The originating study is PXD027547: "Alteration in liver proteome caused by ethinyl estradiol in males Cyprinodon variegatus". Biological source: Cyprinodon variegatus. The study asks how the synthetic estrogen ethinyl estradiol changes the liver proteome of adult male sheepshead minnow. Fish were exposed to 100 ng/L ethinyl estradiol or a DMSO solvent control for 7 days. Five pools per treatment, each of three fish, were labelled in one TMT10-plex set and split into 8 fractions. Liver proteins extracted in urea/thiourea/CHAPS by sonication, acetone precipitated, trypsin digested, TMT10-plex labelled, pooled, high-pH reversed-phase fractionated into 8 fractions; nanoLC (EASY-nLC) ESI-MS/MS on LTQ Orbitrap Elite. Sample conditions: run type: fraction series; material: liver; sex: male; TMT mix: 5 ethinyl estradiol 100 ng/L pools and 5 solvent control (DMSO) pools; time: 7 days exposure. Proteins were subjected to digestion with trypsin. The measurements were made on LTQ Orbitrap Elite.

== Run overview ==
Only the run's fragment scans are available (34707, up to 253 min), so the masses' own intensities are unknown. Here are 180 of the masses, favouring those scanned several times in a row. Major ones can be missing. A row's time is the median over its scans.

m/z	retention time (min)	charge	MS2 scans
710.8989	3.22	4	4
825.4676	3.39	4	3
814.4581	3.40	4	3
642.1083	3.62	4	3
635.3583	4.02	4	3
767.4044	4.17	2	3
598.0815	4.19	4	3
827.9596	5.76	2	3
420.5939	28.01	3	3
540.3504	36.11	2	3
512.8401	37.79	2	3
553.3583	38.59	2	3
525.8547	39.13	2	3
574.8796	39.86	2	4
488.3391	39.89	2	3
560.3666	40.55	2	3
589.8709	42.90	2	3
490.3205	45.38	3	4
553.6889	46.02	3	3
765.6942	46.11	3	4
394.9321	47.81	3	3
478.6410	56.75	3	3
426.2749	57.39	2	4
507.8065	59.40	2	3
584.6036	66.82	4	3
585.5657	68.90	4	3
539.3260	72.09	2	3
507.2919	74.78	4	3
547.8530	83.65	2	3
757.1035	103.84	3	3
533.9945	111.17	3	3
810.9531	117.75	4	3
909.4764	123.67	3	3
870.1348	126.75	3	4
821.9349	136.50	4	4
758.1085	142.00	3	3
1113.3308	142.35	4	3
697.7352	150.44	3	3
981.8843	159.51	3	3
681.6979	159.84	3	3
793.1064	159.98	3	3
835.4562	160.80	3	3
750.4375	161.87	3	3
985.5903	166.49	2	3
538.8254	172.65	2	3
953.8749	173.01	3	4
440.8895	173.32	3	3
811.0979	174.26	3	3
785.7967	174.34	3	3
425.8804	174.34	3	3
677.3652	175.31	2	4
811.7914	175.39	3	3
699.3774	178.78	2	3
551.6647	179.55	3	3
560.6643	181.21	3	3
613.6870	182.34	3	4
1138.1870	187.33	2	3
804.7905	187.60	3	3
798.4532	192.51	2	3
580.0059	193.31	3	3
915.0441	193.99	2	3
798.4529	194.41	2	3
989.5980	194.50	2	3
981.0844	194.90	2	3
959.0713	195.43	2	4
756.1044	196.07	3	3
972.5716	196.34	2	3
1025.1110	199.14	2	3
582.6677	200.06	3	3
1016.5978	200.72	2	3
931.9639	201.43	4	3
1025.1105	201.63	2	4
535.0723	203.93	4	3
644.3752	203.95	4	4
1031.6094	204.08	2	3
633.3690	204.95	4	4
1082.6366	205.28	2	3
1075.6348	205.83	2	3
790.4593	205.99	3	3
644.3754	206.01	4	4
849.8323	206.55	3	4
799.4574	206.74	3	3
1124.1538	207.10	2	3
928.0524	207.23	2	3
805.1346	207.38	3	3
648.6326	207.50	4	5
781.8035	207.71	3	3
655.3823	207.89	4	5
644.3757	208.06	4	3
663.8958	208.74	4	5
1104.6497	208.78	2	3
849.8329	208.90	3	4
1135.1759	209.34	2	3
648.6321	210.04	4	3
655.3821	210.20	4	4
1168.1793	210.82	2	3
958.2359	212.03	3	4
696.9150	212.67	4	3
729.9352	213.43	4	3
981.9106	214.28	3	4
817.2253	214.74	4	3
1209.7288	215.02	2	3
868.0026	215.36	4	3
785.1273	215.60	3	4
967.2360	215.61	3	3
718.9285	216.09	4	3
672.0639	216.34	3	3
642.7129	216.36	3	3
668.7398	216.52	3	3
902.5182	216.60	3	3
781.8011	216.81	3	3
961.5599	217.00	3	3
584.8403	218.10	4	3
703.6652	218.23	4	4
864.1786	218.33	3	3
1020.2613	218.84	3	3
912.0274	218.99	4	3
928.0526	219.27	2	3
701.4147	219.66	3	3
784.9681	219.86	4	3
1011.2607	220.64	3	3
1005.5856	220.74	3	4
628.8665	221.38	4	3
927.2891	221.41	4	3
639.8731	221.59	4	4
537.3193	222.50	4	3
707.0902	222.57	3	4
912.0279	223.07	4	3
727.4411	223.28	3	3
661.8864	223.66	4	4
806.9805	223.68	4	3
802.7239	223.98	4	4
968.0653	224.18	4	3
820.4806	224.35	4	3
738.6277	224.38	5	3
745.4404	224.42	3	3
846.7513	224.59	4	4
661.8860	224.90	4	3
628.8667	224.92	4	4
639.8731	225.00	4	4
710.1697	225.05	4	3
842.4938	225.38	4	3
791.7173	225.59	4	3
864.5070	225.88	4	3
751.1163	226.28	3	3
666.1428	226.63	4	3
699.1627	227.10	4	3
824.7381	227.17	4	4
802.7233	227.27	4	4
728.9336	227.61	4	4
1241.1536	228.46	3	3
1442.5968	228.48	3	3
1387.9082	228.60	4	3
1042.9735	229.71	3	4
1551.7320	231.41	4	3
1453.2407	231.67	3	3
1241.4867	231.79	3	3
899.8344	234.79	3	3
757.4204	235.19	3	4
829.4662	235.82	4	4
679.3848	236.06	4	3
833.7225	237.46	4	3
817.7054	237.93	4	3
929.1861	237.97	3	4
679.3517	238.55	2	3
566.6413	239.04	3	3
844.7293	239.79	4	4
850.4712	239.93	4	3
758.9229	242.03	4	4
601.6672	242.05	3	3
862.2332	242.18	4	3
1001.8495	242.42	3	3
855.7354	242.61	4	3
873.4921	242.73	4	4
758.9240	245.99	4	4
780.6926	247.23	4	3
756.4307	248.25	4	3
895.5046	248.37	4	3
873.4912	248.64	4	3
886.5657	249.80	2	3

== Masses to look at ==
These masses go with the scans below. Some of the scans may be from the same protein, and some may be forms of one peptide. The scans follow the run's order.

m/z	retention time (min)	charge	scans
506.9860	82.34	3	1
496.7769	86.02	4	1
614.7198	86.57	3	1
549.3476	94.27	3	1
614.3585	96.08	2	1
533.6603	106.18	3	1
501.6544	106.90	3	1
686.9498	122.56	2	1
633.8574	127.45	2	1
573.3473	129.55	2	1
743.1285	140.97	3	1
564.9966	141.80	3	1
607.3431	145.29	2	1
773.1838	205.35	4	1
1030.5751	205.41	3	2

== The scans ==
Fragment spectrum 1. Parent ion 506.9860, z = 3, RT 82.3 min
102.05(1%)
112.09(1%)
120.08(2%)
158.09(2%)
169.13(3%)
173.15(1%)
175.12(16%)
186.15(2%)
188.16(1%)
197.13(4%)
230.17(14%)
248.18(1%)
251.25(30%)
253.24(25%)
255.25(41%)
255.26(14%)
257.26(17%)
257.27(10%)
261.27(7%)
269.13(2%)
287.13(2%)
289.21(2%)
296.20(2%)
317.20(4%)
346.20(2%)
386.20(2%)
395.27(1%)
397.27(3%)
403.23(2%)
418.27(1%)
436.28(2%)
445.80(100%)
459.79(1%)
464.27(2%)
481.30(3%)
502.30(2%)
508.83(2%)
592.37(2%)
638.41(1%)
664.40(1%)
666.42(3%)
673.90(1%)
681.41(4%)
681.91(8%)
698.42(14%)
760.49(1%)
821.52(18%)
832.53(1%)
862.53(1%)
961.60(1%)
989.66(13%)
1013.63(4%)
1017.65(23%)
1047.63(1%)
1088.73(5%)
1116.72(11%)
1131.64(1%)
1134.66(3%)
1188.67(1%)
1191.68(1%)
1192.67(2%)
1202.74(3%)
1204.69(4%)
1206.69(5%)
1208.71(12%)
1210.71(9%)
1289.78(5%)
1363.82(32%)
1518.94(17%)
Suggested sequence: (+229.16)-SFK(+229.16)PVVVER, probability 0.99
Source protein: Neutral cholesterol ester hydrolase 1 (A0A3Q2DBA8)
Identified fragments: immonium E = 102.05 | immonium R-NH3 = 112.09 | immonium F = 120.08 | y1-NH3 = 158.09 | y1 = 175.12 | tag ion = 230.17 | y2-NH3 = 287.13 | a1 = 289.21 | internal-PVV = 296.20 | b1 = 317.20 | y3-NH3 = 386.20 | internal-PVVV = 395.27 | y3 = 403.23 | a2 = 436.28 | b4²⁺ = 459.79 | b2 = 464.27 | y4 = 502.30 | b8-NH3²⁺ = 664.40 | y6 = 698.42 | a5 = 989.66 | b5 = 1017.65 | a6 = 1088.73 | b6 = 1116.72 | y8 = 1202.74 | p = 1518.94

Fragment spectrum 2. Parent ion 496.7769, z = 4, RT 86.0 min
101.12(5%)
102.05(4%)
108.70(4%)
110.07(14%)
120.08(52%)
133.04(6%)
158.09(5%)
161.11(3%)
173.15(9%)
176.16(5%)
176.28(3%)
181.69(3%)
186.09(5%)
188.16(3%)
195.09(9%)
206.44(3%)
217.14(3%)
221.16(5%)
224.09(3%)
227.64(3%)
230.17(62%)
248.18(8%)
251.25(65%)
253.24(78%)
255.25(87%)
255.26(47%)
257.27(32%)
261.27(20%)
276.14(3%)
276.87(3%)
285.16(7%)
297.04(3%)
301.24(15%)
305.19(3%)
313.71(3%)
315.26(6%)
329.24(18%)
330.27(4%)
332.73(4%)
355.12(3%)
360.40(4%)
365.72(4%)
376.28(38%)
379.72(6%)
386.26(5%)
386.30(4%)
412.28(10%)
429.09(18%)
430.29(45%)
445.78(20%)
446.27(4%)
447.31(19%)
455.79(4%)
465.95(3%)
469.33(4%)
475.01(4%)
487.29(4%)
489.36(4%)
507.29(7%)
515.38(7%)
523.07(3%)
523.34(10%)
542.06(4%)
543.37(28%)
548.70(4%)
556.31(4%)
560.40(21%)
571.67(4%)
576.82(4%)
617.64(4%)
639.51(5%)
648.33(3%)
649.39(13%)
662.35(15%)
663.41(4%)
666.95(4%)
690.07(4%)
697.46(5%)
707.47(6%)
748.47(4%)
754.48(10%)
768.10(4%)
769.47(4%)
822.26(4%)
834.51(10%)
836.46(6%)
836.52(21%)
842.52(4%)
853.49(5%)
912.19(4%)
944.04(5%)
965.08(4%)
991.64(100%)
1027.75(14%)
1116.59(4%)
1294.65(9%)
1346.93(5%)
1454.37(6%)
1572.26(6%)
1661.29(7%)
Suggested sequence: (+229.16)-VTLFGEGC(+57.02)HGHLAK(+229.16), probability 0.99
Source protein: Electron transfer flavoprotein-ubiquinone oxidoreductase (A0A3Q2DRP8)
Identified fragments: immonium E = 102.05 | immonium H = 110.07 | immonium F = 120.08 | immonium C(cam) = 133.04 | tag ion = 230.17 | a1 = 301.24 | b1 = 329.24 | internal-GC(+57.02)H = 355.12 | y1 = 376.28 | b2-H2O = 412.28 | b2 = 430.29 | y6²⁺ = 446.27 | y2 = 447.31 | a3 = 515.38 | b3 = 543.37 | y3 = 560.40 | y4 = 697.46 | y5 = 754.48 | y10 = 1294.65

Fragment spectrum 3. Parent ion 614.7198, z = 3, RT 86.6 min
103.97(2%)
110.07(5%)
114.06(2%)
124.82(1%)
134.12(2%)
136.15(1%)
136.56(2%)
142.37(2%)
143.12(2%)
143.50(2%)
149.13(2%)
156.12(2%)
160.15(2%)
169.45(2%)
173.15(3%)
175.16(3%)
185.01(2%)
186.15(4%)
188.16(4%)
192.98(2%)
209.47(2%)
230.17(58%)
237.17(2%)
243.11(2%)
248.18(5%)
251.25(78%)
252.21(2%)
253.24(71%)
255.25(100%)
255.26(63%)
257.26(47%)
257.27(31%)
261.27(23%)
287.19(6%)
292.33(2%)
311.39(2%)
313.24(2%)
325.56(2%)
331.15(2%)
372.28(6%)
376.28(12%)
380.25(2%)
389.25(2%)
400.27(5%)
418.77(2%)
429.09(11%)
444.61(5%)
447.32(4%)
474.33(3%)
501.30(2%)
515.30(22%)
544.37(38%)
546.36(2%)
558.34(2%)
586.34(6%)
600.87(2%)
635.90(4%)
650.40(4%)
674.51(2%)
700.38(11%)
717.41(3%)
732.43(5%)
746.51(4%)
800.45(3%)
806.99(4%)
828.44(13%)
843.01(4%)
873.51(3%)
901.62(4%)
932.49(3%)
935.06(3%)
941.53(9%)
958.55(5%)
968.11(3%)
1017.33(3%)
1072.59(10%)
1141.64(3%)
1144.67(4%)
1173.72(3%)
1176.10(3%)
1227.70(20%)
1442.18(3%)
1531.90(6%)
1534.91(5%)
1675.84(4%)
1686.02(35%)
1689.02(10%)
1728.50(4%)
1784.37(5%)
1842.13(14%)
Suggested sequence: (+229.16)-GIDANQLK(+229.16)PAK(+229.16), probability 0.99
Source protein: Electron transfer flavoprotein-ubiquinone oxidoreductase (A0A3Q2DRP8)
Identified fragments: tag ion = 230.17 | b1 = 287.19 | a2 = 372.28 | y1 = 376.28 | b2 = 400.27 | y2 = 447.32 | b3 = 515.30 | y3 = 544.37 | a4 = 558.34 | b4 = 586.34 | b5 = 700.38 | a6 = 800.45 | b6 = 828.44 | y4 = 901.62 | b7 = 941.53 | p = 1842.13

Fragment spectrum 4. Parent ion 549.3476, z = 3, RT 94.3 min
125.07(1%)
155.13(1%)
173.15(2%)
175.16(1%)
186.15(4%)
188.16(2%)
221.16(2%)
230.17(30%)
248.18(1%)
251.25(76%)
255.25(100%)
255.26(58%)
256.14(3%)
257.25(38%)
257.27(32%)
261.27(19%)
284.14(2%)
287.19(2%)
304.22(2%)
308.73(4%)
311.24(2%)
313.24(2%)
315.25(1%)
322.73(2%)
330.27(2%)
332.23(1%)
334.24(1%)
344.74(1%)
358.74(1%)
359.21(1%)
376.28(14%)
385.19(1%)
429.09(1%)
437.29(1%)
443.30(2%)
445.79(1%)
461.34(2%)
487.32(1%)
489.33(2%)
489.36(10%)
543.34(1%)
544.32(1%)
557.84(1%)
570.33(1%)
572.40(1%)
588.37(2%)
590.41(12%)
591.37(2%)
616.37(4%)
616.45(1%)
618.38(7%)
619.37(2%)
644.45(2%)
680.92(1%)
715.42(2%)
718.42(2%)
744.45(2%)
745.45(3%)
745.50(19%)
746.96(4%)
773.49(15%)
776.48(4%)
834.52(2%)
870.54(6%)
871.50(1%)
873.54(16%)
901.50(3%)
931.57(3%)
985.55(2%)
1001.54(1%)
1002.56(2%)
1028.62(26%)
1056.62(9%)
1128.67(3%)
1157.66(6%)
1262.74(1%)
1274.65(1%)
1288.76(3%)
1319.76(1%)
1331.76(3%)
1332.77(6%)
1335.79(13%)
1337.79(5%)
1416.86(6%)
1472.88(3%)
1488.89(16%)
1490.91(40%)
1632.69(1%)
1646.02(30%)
Suggested sequence: (+229.16)-GK(+229.16)EPWTLK(+229.16), probability 0.99
Source protein: Electron transfer flavoprotein-ubiquinone oxidoreductase (A0A3Q2DRP8)
Identified fragments: tag ion = 230.17 | b1 = 287.19 | b2²⁺ = 322.73 | y1 = 376.28 | y2 = 489.36 | p-H2O³⁺ = 543.34 | b6-H2O²⁺ = 570.33 | y3-H2O = 572.40 | y3 = 590.41 | a2 = 616.45 | b2 = 644.45 | a3 = 745.50 | b3 = 773.49 | y4 = 776.48 | b4 = 870.54 | y5 = 873.54 | y6-NH3 = 985.55 | a5 = 1028.62 | b5 = 1056.62 | p = 1646.02

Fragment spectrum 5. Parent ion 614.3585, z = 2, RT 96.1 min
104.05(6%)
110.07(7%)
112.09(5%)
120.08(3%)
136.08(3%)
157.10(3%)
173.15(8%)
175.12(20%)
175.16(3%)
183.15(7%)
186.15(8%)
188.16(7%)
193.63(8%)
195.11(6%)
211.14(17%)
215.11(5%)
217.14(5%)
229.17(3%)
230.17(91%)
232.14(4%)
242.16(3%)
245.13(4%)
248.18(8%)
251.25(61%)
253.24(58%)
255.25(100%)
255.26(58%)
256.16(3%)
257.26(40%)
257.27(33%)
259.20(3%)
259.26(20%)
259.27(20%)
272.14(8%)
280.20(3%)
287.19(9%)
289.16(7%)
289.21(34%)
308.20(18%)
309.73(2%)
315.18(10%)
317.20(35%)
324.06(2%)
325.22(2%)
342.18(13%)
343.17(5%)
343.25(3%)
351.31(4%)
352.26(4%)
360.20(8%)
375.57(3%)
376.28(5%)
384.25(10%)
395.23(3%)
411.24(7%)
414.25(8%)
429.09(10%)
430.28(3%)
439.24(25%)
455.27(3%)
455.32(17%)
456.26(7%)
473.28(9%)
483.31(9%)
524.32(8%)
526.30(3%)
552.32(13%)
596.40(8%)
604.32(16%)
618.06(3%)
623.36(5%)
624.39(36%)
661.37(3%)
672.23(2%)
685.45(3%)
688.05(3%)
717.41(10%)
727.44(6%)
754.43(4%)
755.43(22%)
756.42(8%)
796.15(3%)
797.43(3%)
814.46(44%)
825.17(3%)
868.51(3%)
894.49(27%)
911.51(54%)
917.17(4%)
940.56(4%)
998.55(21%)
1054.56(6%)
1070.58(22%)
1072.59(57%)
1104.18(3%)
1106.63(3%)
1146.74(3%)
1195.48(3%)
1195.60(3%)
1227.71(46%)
Suggested sequence: (+229.16)-SPPLMIAGGR, probability 0.99
Source protein: Flotillin (A0A3Q2G6T6)
Identified fragments: immonium M = 104.05 | immonium R-NH3 = 112.09 | y1 = 175.12 | y2-NH3 = 215.11 | tag ion = 230.17 | y2 = 232.14 | y3-NH3 = 272.14 | y3 = 289.16 | a1 = 289.21 | internal-PPL = 308.20 | b1 = 317.20 | internal-PLM = 342.18 | y4-NH3 = 343.17 | y4 = 360.20 | b2 = 414.25 | internal-PPLM = 439.24 | internal-PLMI = 455.27 | y9²⁺ = 456.26 | y5 = 473.28 | a3 = 483.31 | internal-PLMIA = 526.30 | internal-PPLMI = 552.32 | a4 = 596.40 | y6 = 604.32 | internal-PPLMIA = 623.36 | b4 = 624.39 | y7 = 717.41 | a5 = 727.44 | b5 = 755.43 | y8-NH3 = 797.43 | y8 = 814.46 | b6 = 868.51 | y9-NH3 = 894.49 | y9 = 911.51 | p = 1227.71

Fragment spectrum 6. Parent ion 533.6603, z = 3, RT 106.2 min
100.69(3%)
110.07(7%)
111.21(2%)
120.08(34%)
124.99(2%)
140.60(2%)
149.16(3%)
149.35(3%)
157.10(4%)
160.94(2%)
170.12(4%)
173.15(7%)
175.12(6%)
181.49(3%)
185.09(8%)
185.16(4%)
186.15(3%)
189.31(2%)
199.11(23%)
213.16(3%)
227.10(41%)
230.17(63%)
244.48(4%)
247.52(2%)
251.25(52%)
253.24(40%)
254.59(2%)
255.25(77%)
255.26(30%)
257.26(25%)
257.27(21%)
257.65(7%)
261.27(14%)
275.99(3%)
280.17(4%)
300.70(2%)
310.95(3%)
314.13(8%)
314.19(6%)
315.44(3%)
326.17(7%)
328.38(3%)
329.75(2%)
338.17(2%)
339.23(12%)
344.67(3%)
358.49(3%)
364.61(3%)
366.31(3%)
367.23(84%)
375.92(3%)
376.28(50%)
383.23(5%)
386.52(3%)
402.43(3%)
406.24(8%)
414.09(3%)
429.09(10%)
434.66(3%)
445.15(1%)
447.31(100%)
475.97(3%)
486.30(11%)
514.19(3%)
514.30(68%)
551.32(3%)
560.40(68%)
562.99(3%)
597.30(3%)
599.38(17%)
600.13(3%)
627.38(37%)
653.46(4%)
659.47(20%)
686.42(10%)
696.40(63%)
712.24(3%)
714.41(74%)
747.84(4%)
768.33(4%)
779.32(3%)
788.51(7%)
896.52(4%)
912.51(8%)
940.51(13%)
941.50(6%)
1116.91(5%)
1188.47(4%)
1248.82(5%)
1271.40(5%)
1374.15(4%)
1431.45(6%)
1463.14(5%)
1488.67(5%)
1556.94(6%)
Suggested sequence: (+229.16)-HFLSPEVLAK(+229.16), probability 0.99
Source protein: Neutral cholesterol ester hydrolase 1 (A0A3Q2DBA8)
Identified fragments: immonium H = 110.07 | immonium F = 120.08 | internal-SP-CO = 157.10 | internal-SP = 185.09 | internal-VL-CO = 185.16 | internal-PE-CO = 199.11 | internal-VL = 213.16 | internal-PE = 227.10 | tag ion = 230.17 | b2²⁺ = 257.65 | internal-SPE = 314.13 | b3²⁺ = 314.19 | internal-PEV = 326.17 | a1 = 339.23 | b1 = 367.23 | y1 = 376.28 | b5²⁺ = 406.24 | y2 = 447.31 | a2 = 486.30 | b2 = 514.30 | y3 = 560.40 | a3 = 599.38 | b3 = 627.38 | y4 = 659.47 | a4 = 686.42 | b4-H2O = 696.40 | b4 = 714.41 | y5 = 788.51 | a6 = 912.51 | b6 = 940.51

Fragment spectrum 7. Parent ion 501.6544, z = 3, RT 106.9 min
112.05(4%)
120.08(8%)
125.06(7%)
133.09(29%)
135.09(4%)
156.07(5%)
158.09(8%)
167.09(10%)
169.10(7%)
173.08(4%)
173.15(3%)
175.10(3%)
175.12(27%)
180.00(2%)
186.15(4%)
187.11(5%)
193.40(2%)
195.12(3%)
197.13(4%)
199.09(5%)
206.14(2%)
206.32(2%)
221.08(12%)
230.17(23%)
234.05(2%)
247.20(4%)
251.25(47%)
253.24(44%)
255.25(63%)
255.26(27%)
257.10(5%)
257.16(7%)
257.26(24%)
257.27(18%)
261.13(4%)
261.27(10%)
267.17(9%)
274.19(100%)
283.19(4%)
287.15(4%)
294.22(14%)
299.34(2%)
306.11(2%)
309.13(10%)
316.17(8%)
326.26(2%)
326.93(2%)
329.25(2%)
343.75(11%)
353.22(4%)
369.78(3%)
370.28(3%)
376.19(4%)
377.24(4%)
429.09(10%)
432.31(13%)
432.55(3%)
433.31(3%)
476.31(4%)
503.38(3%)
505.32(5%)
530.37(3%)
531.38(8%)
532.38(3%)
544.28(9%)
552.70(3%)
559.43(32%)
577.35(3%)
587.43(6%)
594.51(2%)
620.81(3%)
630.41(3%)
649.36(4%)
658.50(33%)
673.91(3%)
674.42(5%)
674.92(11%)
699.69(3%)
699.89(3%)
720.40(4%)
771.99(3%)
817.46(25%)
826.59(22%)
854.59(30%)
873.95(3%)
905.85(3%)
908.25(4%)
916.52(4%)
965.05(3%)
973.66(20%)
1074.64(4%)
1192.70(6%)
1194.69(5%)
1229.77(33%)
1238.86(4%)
Suggested sequence: (+229.16)-K(+229.16)VPAFLDVR, probability 0.99
Source protein: Neutral cholesterol ester hydrolase 1 (A0A3Q2DBA8)
Identified fragments: immonium F = 120.08 | y1-NH3 = 158.09 | y1 = 175.12 | tag ion = 230.17 | y2-NH3 = 257.16 | y2 = 274.19 | b1²⁺ = 294.22 | internal-PAF = 316.17 | b2²⁺ = 343.75 | internal-FLD = 376.19 | internal-PAFLD = 544.28 | a1 = 559.43 | b1 = 587.43 | y5 = 649.36 | a2 = 658.50 | y6 = 720.40 | y7 = 817.46 | a4 = 826.59 | b4 = 854.59 | y8 = 916.52 | b7 = 1229.77

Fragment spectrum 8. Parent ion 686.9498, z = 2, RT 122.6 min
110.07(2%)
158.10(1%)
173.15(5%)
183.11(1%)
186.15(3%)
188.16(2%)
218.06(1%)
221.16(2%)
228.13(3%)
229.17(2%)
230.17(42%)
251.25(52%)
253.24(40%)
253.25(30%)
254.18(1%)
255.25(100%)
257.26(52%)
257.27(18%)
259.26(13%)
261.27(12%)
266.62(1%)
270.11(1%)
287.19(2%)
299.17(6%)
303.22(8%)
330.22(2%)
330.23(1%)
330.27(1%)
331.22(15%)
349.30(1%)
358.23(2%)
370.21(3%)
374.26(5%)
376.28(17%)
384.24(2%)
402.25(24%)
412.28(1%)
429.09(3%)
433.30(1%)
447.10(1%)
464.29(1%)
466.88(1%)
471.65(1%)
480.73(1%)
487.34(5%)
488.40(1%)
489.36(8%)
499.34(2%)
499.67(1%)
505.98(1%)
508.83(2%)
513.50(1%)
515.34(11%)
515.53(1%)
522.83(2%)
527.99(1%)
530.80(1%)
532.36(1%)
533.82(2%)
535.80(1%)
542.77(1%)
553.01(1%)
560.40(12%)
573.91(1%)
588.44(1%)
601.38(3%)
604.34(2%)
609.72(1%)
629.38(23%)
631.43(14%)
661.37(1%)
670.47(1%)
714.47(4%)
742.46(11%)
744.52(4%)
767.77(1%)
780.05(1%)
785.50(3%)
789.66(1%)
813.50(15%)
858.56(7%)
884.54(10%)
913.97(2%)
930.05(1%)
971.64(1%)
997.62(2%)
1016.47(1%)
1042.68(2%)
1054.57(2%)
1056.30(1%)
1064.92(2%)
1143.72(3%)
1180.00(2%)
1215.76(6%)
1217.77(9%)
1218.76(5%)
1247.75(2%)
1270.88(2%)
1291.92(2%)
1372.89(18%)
Suggested sequence: (+229.16)-TAINLAALK(+229.16), probability 0.99
Source protein: Neutral cholesterol ester hydrolase 1 (A0A3Q2DBA8)
Identified fragments: tag ion = 230.17 | internal-AIN = 299.17 | a1 = 303.22 | b1 = 331.22 | internal-NLAA = 370.21 | a2 = 374.26 | y1 = 376.28 | b2-H2O = 384.24 | b2 = 402.25 | a3 = 487.34 | y2 = 489.36 | b3 = 515.34 | y3 = 560.40 | a4 = 601.38 | b4 = 629.38 | y4 = 631.43 | a5 = 714.47 | b5 = 742.46 | y5 = 744.52 | a6 = 785.50 | b6 = 813.50 | y6 = 858.56 | b7 = 884.54 | y7 = 971.64 | b8 = 997.62 | y8 = 1042.68 | p = 1372.89

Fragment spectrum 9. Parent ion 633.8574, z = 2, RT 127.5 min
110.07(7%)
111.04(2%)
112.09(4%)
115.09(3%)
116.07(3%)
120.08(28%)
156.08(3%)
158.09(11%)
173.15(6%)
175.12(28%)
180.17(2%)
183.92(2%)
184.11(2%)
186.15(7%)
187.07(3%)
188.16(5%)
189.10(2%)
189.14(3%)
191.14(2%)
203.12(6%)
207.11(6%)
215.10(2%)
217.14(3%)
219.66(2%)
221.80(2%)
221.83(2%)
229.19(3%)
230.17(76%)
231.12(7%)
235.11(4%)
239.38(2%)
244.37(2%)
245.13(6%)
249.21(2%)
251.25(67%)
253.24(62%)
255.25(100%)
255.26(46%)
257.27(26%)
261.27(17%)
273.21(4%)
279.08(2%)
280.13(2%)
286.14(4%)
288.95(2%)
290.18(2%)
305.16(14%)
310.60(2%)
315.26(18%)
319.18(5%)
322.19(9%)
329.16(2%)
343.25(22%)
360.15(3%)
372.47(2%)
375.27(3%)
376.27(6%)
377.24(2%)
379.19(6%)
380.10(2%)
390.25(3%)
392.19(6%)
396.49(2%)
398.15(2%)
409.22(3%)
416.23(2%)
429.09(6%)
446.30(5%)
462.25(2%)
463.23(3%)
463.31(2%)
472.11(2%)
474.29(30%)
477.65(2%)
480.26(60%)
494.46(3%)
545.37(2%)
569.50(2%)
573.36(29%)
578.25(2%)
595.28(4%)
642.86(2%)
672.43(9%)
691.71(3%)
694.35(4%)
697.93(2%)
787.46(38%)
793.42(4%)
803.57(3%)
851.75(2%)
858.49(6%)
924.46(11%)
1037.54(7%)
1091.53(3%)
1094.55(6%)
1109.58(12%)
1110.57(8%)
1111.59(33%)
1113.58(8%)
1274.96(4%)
Suggested sequence: (+229.16)-LMVVDASFR, probability 0.99
Source protein: Neutral cholesterol ester hydrolase 1 (A0A3Q2DBA8)
Identified fragments: immonium R-NH3 = 112.09 | immonium F = 120.08 | y1-NH3 = 158.09 | y1 = 175.12 | tag ion = 230.17 | internal-VDA = 286.14 | y2-NH3 = 305.16 | a1 = 315.26 | y2 = 322.19 | b1 = 343.25 | y3-NH3 = 392.19 | y3 = 409.22 | a2 = 446.30 | y4-H2O = 462.25 | y4-NH3 = 463.23 | b2 = 474.29 | y4 = 480.26 | a3 = 545.37 | b3 = 573.36 | y5-NH3 = 578.25 | y5 = 595.28 | b4 = 672.43 | y6 = 694.35 | b5 = 787.46 | y7 = 793.42 | b6 = 858.49 | y8 = 924.46

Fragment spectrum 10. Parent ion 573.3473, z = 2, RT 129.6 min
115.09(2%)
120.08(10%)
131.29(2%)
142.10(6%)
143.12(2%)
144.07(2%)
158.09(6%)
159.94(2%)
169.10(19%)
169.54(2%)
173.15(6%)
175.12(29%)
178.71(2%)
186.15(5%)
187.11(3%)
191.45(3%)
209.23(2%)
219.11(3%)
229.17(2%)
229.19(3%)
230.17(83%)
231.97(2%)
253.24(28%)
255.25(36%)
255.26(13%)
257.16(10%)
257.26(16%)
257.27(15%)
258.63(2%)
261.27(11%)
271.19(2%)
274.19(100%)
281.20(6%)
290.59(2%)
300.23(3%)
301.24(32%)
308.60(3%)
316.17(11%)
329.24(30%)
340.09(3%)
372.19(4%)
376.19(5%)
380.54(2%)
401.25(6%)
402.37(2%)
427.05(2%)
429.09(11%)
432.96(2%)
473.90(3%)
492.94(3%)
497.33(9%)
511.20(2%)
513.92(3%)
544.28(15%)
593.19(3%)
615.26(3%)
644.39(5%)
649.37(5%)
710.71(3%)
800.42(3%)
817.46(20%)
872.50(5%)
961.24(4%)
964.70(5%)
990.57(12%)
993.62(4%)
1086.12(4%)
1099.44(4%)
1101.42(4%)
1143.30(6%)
Relative to scan 7, the neutral mass is about 357.26 Da lighter. Shared peaks include that scan's y1, y2, y5 and y7. Moved by the same mass: scan 7's b4 to 497.33 (b3 here), b7 to 872.50 (b6 here).
Suggested sequence: (+229.16)-VPAFLDVR, probability 0.95
Source protein: Neutral cholesterol ester hydrolase 1 (A0A3Q2DBA8)
Identified fragments: immonium F = 120.08 | y1-NH3 = 158.09 | y1 = 175.12 | tag ion = 230.17 | y2-NH3 = 257.16 | y2 = 274.19 | a1 = 301.24 | internal-PAF = 316.17 | b1 = 329.24 | y3-NH3 = 372.19 | internal-FLD = 376.19 | b3 = 497.33 | internal-PAFLD = 544.28 | b4 = 644.39 | y5 = 649.37 | y7 = 817.46 | b6 = 872.50

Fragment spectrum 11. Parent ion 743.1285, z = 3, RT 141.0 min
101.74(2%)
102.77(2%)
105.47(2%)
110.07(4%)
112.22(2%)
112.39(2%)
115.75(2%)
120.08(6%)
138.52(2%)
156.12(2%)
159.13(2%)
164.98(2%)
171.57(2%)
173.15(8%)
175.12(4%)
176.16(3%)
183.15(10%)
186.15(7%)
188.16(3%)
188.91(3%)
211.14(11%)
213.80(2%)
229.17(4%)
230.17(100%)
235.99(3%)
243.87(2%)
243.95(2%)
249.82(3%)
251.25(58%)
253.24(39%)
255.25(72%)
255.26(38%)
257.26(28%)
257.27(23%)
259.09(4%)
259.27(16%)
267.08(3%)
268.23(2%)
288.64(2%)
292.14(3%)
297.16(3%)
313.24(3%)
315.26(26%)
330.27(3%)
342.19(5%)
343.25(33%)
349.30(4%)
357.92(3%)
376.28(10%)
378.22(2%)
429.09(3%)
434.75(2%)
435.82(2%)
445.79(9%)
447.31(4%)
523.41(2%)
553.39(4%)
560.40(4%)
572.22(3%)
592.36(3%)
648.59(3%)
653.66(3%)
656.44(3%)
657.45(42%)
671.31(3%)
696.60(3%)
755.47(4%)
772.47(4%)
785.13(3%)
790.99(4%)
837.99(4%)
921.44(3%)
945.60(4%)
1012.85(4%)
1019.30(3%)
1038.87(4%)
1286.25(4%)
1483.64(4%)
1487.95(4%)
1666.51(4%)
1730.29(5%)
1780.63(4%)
Suggested sequence: (+229.16)-LPLMAEEISK(+229.16)PLAK(+229.16), probability 0.99
Source protein: Flotillin (A0A3Q2G6T6)
Identified fragments: tag ion = 230.17 | a1 = 315.26 | b1 = 343.25 | y1 = 376.28 | y2 = 447.31 | b3 = 553.39 | y3 = 560.40 | y4 = 657.45 | b5 = 755.47 | y10²⁺ = 772.47 | y11²⁺ = 837.99

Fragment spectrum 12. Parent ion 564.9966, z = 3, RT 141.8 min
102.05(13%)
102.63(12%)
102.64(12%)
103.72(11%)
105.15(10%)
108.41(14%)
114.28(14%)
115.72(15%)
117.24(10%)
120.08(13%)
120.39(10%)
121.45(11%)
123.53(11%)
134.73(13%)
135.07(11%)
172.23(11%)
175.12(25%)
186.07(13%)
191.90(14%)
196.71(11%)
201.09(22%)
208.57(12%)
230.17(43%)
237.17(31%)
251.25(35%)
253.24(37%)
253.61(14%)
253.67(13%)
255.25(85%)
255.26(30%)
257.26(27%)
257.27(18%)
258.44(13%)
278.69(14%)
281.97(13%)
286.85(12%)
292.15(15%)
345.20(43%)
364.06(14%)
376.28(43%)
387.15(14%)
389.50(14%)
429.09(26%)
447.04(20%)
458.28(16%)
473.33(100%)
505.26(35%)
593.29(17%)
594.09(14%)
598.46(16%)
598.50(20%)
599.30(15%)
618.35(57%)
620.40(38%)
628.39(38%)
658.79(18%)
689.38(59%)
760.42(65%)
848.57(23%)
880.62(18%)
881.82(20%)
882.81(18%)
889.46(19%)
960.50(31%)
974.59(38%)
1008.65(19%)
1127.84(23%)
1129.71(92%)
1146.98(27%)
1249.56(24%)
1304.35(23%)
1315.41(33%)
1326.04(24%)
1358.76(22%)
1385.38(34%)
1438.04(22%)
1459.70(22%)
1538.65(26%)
Suggested sequence: (+229.16)-SGMLAAEAIFPK(+229.16), probability 0.99
Source protein: Electron transfer flavoprotein-ubiquinone oxidoreductase (A0A3Q2DRP8)
Identified fragments: immonium E = 102.05 | immonium F = 120.08 | tag ion = 230.17 | y2²⁺ = 237.17 | y1 = 376.28 | y6-H2O²⁺ = 458.28 | y2 = 473.33 | b3 = 505.26 | b4 = 618.35 | y3 = 620.40 | b5 = 689.38 | b6 = 760.42 | b7 = 889.46 | b8 = 960.50 | y11-H2O = 1358.76

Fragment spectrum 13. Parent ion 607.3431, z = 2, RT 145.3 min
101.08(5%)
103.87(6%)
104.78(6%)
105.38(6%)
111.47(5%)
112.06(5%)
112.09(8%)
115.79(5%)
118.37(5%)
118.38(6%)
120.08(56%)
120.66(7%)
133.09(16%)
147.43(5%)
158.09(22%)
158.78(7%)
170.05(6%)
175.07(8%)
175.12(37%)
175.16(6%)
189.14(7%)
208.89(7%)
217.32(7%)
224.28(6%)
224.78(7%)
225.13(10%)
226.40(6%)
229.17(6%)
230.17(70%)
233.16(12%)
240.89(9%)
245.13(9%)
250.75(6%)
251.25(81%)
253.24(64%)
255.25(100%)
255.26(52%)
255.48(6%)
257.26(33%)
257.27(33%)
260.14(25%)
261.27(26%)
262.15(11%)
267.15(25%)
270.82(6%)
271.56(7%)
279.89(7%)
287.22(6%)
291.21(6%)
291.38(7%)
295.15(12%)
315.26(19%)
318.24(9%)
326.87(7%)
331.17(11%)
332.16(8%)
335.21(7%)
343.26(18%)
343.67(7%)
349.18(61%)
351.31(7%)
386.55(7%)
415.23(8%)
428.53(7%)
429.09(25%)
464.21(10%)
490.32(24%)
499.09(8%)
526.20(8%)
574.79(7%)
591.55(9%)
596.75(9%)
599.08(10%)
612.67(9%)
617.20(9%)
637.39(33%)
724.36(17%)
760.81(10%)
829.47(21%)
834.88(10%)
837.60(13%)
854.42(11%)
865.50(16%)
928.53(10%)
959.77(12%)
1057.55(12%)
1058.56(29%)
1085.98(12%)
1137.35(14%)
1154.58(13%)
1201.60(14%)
Suggested sequence: (+229.16)-LFFLDSSR, probability 0.99
Source protein: Arachidonate--CoA ligase (A0A3Q2CUZ2)
Identified fragments: immonium R-NH3 = 112.09 | immonium F = 120.08 | y1-NH3 = 158.09 | y1 = 175.12 | tag ion = 230.17 | y2-NH3 = 245.13 | y2 = 262.15 | a1 = 315.26 | y3-H2O = 331.17 | y3-NH3 = 332.16 | b1 = 343.26 | y3 = 349.18 | y4 = 464.21 | b2 = 490.32 | b3 = 637.39 | y6 = 724.36 | b5 = 865.50

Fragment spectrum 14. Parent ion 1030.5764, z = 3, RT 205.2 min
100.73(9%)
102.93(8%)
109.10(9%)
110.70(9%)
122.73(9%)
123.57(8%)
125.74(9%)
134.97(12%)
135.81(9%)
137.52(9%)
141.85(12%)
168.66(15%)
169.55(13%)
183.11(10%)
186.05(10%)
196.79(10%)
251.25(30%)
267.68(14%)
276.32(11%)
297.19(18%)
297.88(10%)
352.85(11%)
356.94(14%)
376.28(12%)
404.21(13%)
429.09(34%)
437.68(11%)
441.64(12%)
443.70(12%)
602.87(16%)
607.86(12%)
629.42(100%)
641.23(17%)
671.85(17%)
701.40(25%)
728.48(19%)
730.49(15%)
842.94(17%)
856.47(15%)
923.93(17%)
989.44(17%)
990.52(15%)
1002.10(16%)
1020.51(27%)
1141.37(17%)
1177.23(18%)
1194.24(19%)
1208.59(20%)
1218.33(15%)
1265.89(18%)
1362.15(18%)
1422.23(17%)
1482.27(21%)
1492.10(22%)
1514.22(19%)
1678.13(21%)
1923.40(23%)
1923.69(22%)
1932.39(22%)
Suggested sequence: (+229.16)-QTLEGFDSTISALLGSTSPAGVVPGVK(+229.16), probability 0.60; alternatively anything else, probability 0.40
Source protein: Neutral cholesterol ester hydrolase 1 (A0A3Q2DBA8), if the peptide is right
Identified fragments: y1 = 376.28 | y4 = 629.42 | b4 = 701.40 | y5 = 728.48 | b7 = 1020.51 | b9 = 1208.59

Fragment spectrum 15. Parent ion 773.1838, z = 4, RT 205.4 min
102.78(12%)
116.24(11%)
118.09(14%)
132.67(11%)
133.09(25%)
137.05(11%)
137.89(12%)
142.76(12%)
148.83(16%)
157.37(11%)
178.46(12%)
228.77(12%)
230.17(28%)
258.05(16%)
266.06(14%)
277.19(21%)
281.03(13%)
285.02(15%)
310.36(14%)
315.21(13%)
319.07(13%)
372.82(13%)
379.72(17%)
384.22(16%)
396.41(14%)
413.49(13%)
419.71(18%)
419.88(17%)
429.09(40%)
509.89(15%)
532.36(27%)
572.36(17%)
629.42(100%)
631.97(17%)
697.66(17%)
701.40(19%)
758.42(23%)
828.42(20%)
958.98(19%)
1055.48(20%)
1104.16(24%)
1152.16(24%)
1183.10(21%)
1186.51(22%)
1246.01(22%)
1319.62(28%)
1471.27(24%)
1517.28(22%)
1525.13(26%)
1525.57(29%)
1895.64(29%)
Suggested sequence: (+229.16)-QTLEGFDSTISALLGSTSPAGVVPGVK(+229.16), probability 0.60; alternatively anything else, probability 0.40
Source protein: Neutral cholesterol ester hydrolase 1 (A0A3Q2DBA8), if the peptide is right
Identified fragments: tag ion = 230.17 | y4²⁺ = 315.21 | y3 = 532.36 | b3 = 572.36 | y4 = 629.42 | b4 = 701.40 | b5 = 758.42

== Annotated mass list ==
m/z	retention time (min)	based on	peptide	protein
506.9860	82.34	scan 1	(+229.16)-SFK(+229.16)PVVVER	Neutral cholesterol ester hydrolase 1 (A0A3Q2DBA8)
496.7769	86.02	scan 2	(+229.16)-VTLFGEGC(+57.02)HGHLAK(+229.16)	Electron transfer flavoprotein-ubiquinone oxidoreductase (A0A3Q2DRP8)
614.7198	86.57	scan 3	(+229.16)-GIDANQLK(+229.16)PAK(+229.16)	Electron transfer flavoprotein-ubiquinone oxidoreductase (A0A3Q2DRP8)
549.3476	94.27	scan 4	(+229.16)-GK(+229.16)EPWTLK(+229.16)	Electron transfer flavoprotein-ubiquinone oxidoreductase (A0A3Q2DRP8)
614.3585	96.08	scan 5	(+229.16)-SPPLMIAGGR	Flotillin (A0A3Q2G6T6)
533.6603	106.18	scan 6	(+229.16)-HFLSPEVLAK(+229.16)	Neutral cholesterol ester hydrolase 1 (A0A3Q2DBA8)
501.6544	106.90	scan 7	(+229.16)-K(+229.16)VPAFLDVR	Neutral cholesterol ester hydrolase 1 (A0A3Q2DBA8)
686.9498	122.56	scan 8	(+229.16)-TAINLAALK(+229.16)	Neutral cholesterol ester hydrolase 1 (A0A3Q2DBA8)
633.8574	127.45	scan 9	(+229.16)-LMVVDASFR	Neutral cholesterol ester hydrolase 1 (A0A3Q2DBA8)
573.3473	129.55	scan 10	(+229.16)-VPAFLDVR	Neutral cholesterol ester hydrolase 1 (A0A3Q2DBA8)
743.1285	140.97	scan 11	(+229.16)-LPLMAEEISK(+229.16)PLAK(+229.16)	Flotillin (A0A3Q2G6T6)
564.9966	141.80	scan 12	(+229.16)-SGMLAAEAIFPK(+229.16)	Electron transfer flavoprotein-ubiquinone oxidoreductase (A0A3Q2DRP8)
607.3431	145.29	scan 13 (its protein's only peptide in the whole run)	(+229.16)-LFFLDSSR	Arachidonate--CoA ligase (A0A3Q2CUZ2) (rests on one peptide)
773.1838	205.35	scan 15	(+229.16)-QTLEGFDSTISALLGSTSPAGVVPGVK(+229.16) (uncertain)	Neutral cholesterol ester hydrolase 1 (A0A3Q2DBA8), if the peptide is right
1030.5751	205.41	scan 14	(+229.16)-QTLEGFDSTISALLGSTSPAGVVPGVK(+229.16) (uncertain)	Neutral cholesterol ester hydrolase 1 (A0A3Q2DBA8), if the peptide is right

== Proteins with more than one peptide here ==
- Scans 1, 6, 7, 8, 9 and 10: 6 peptides of Neutral cholesterol ester hydrolase 1 (A0A3Q2DBA8). These scans cover residues 34-51, 178-187, 310-318 and 326-334 of its 419 residues. Scans 14 and 15 may belong here too.
- Scans 2, 3, 4 and 12: 4 peptides of Electron transfer flavoprotein-ubiquinone oxidoreductase (A0A3Q2DRP8). These scans cover residues 246-259, 411-422, 485-492 and 495-505 of its 622 residues.
- Scans 5 and 11: 2 peptides of Flotillin (A0A3Q2G6T6). These scans cover residues 19-28 and 361-374 of its 427 residues.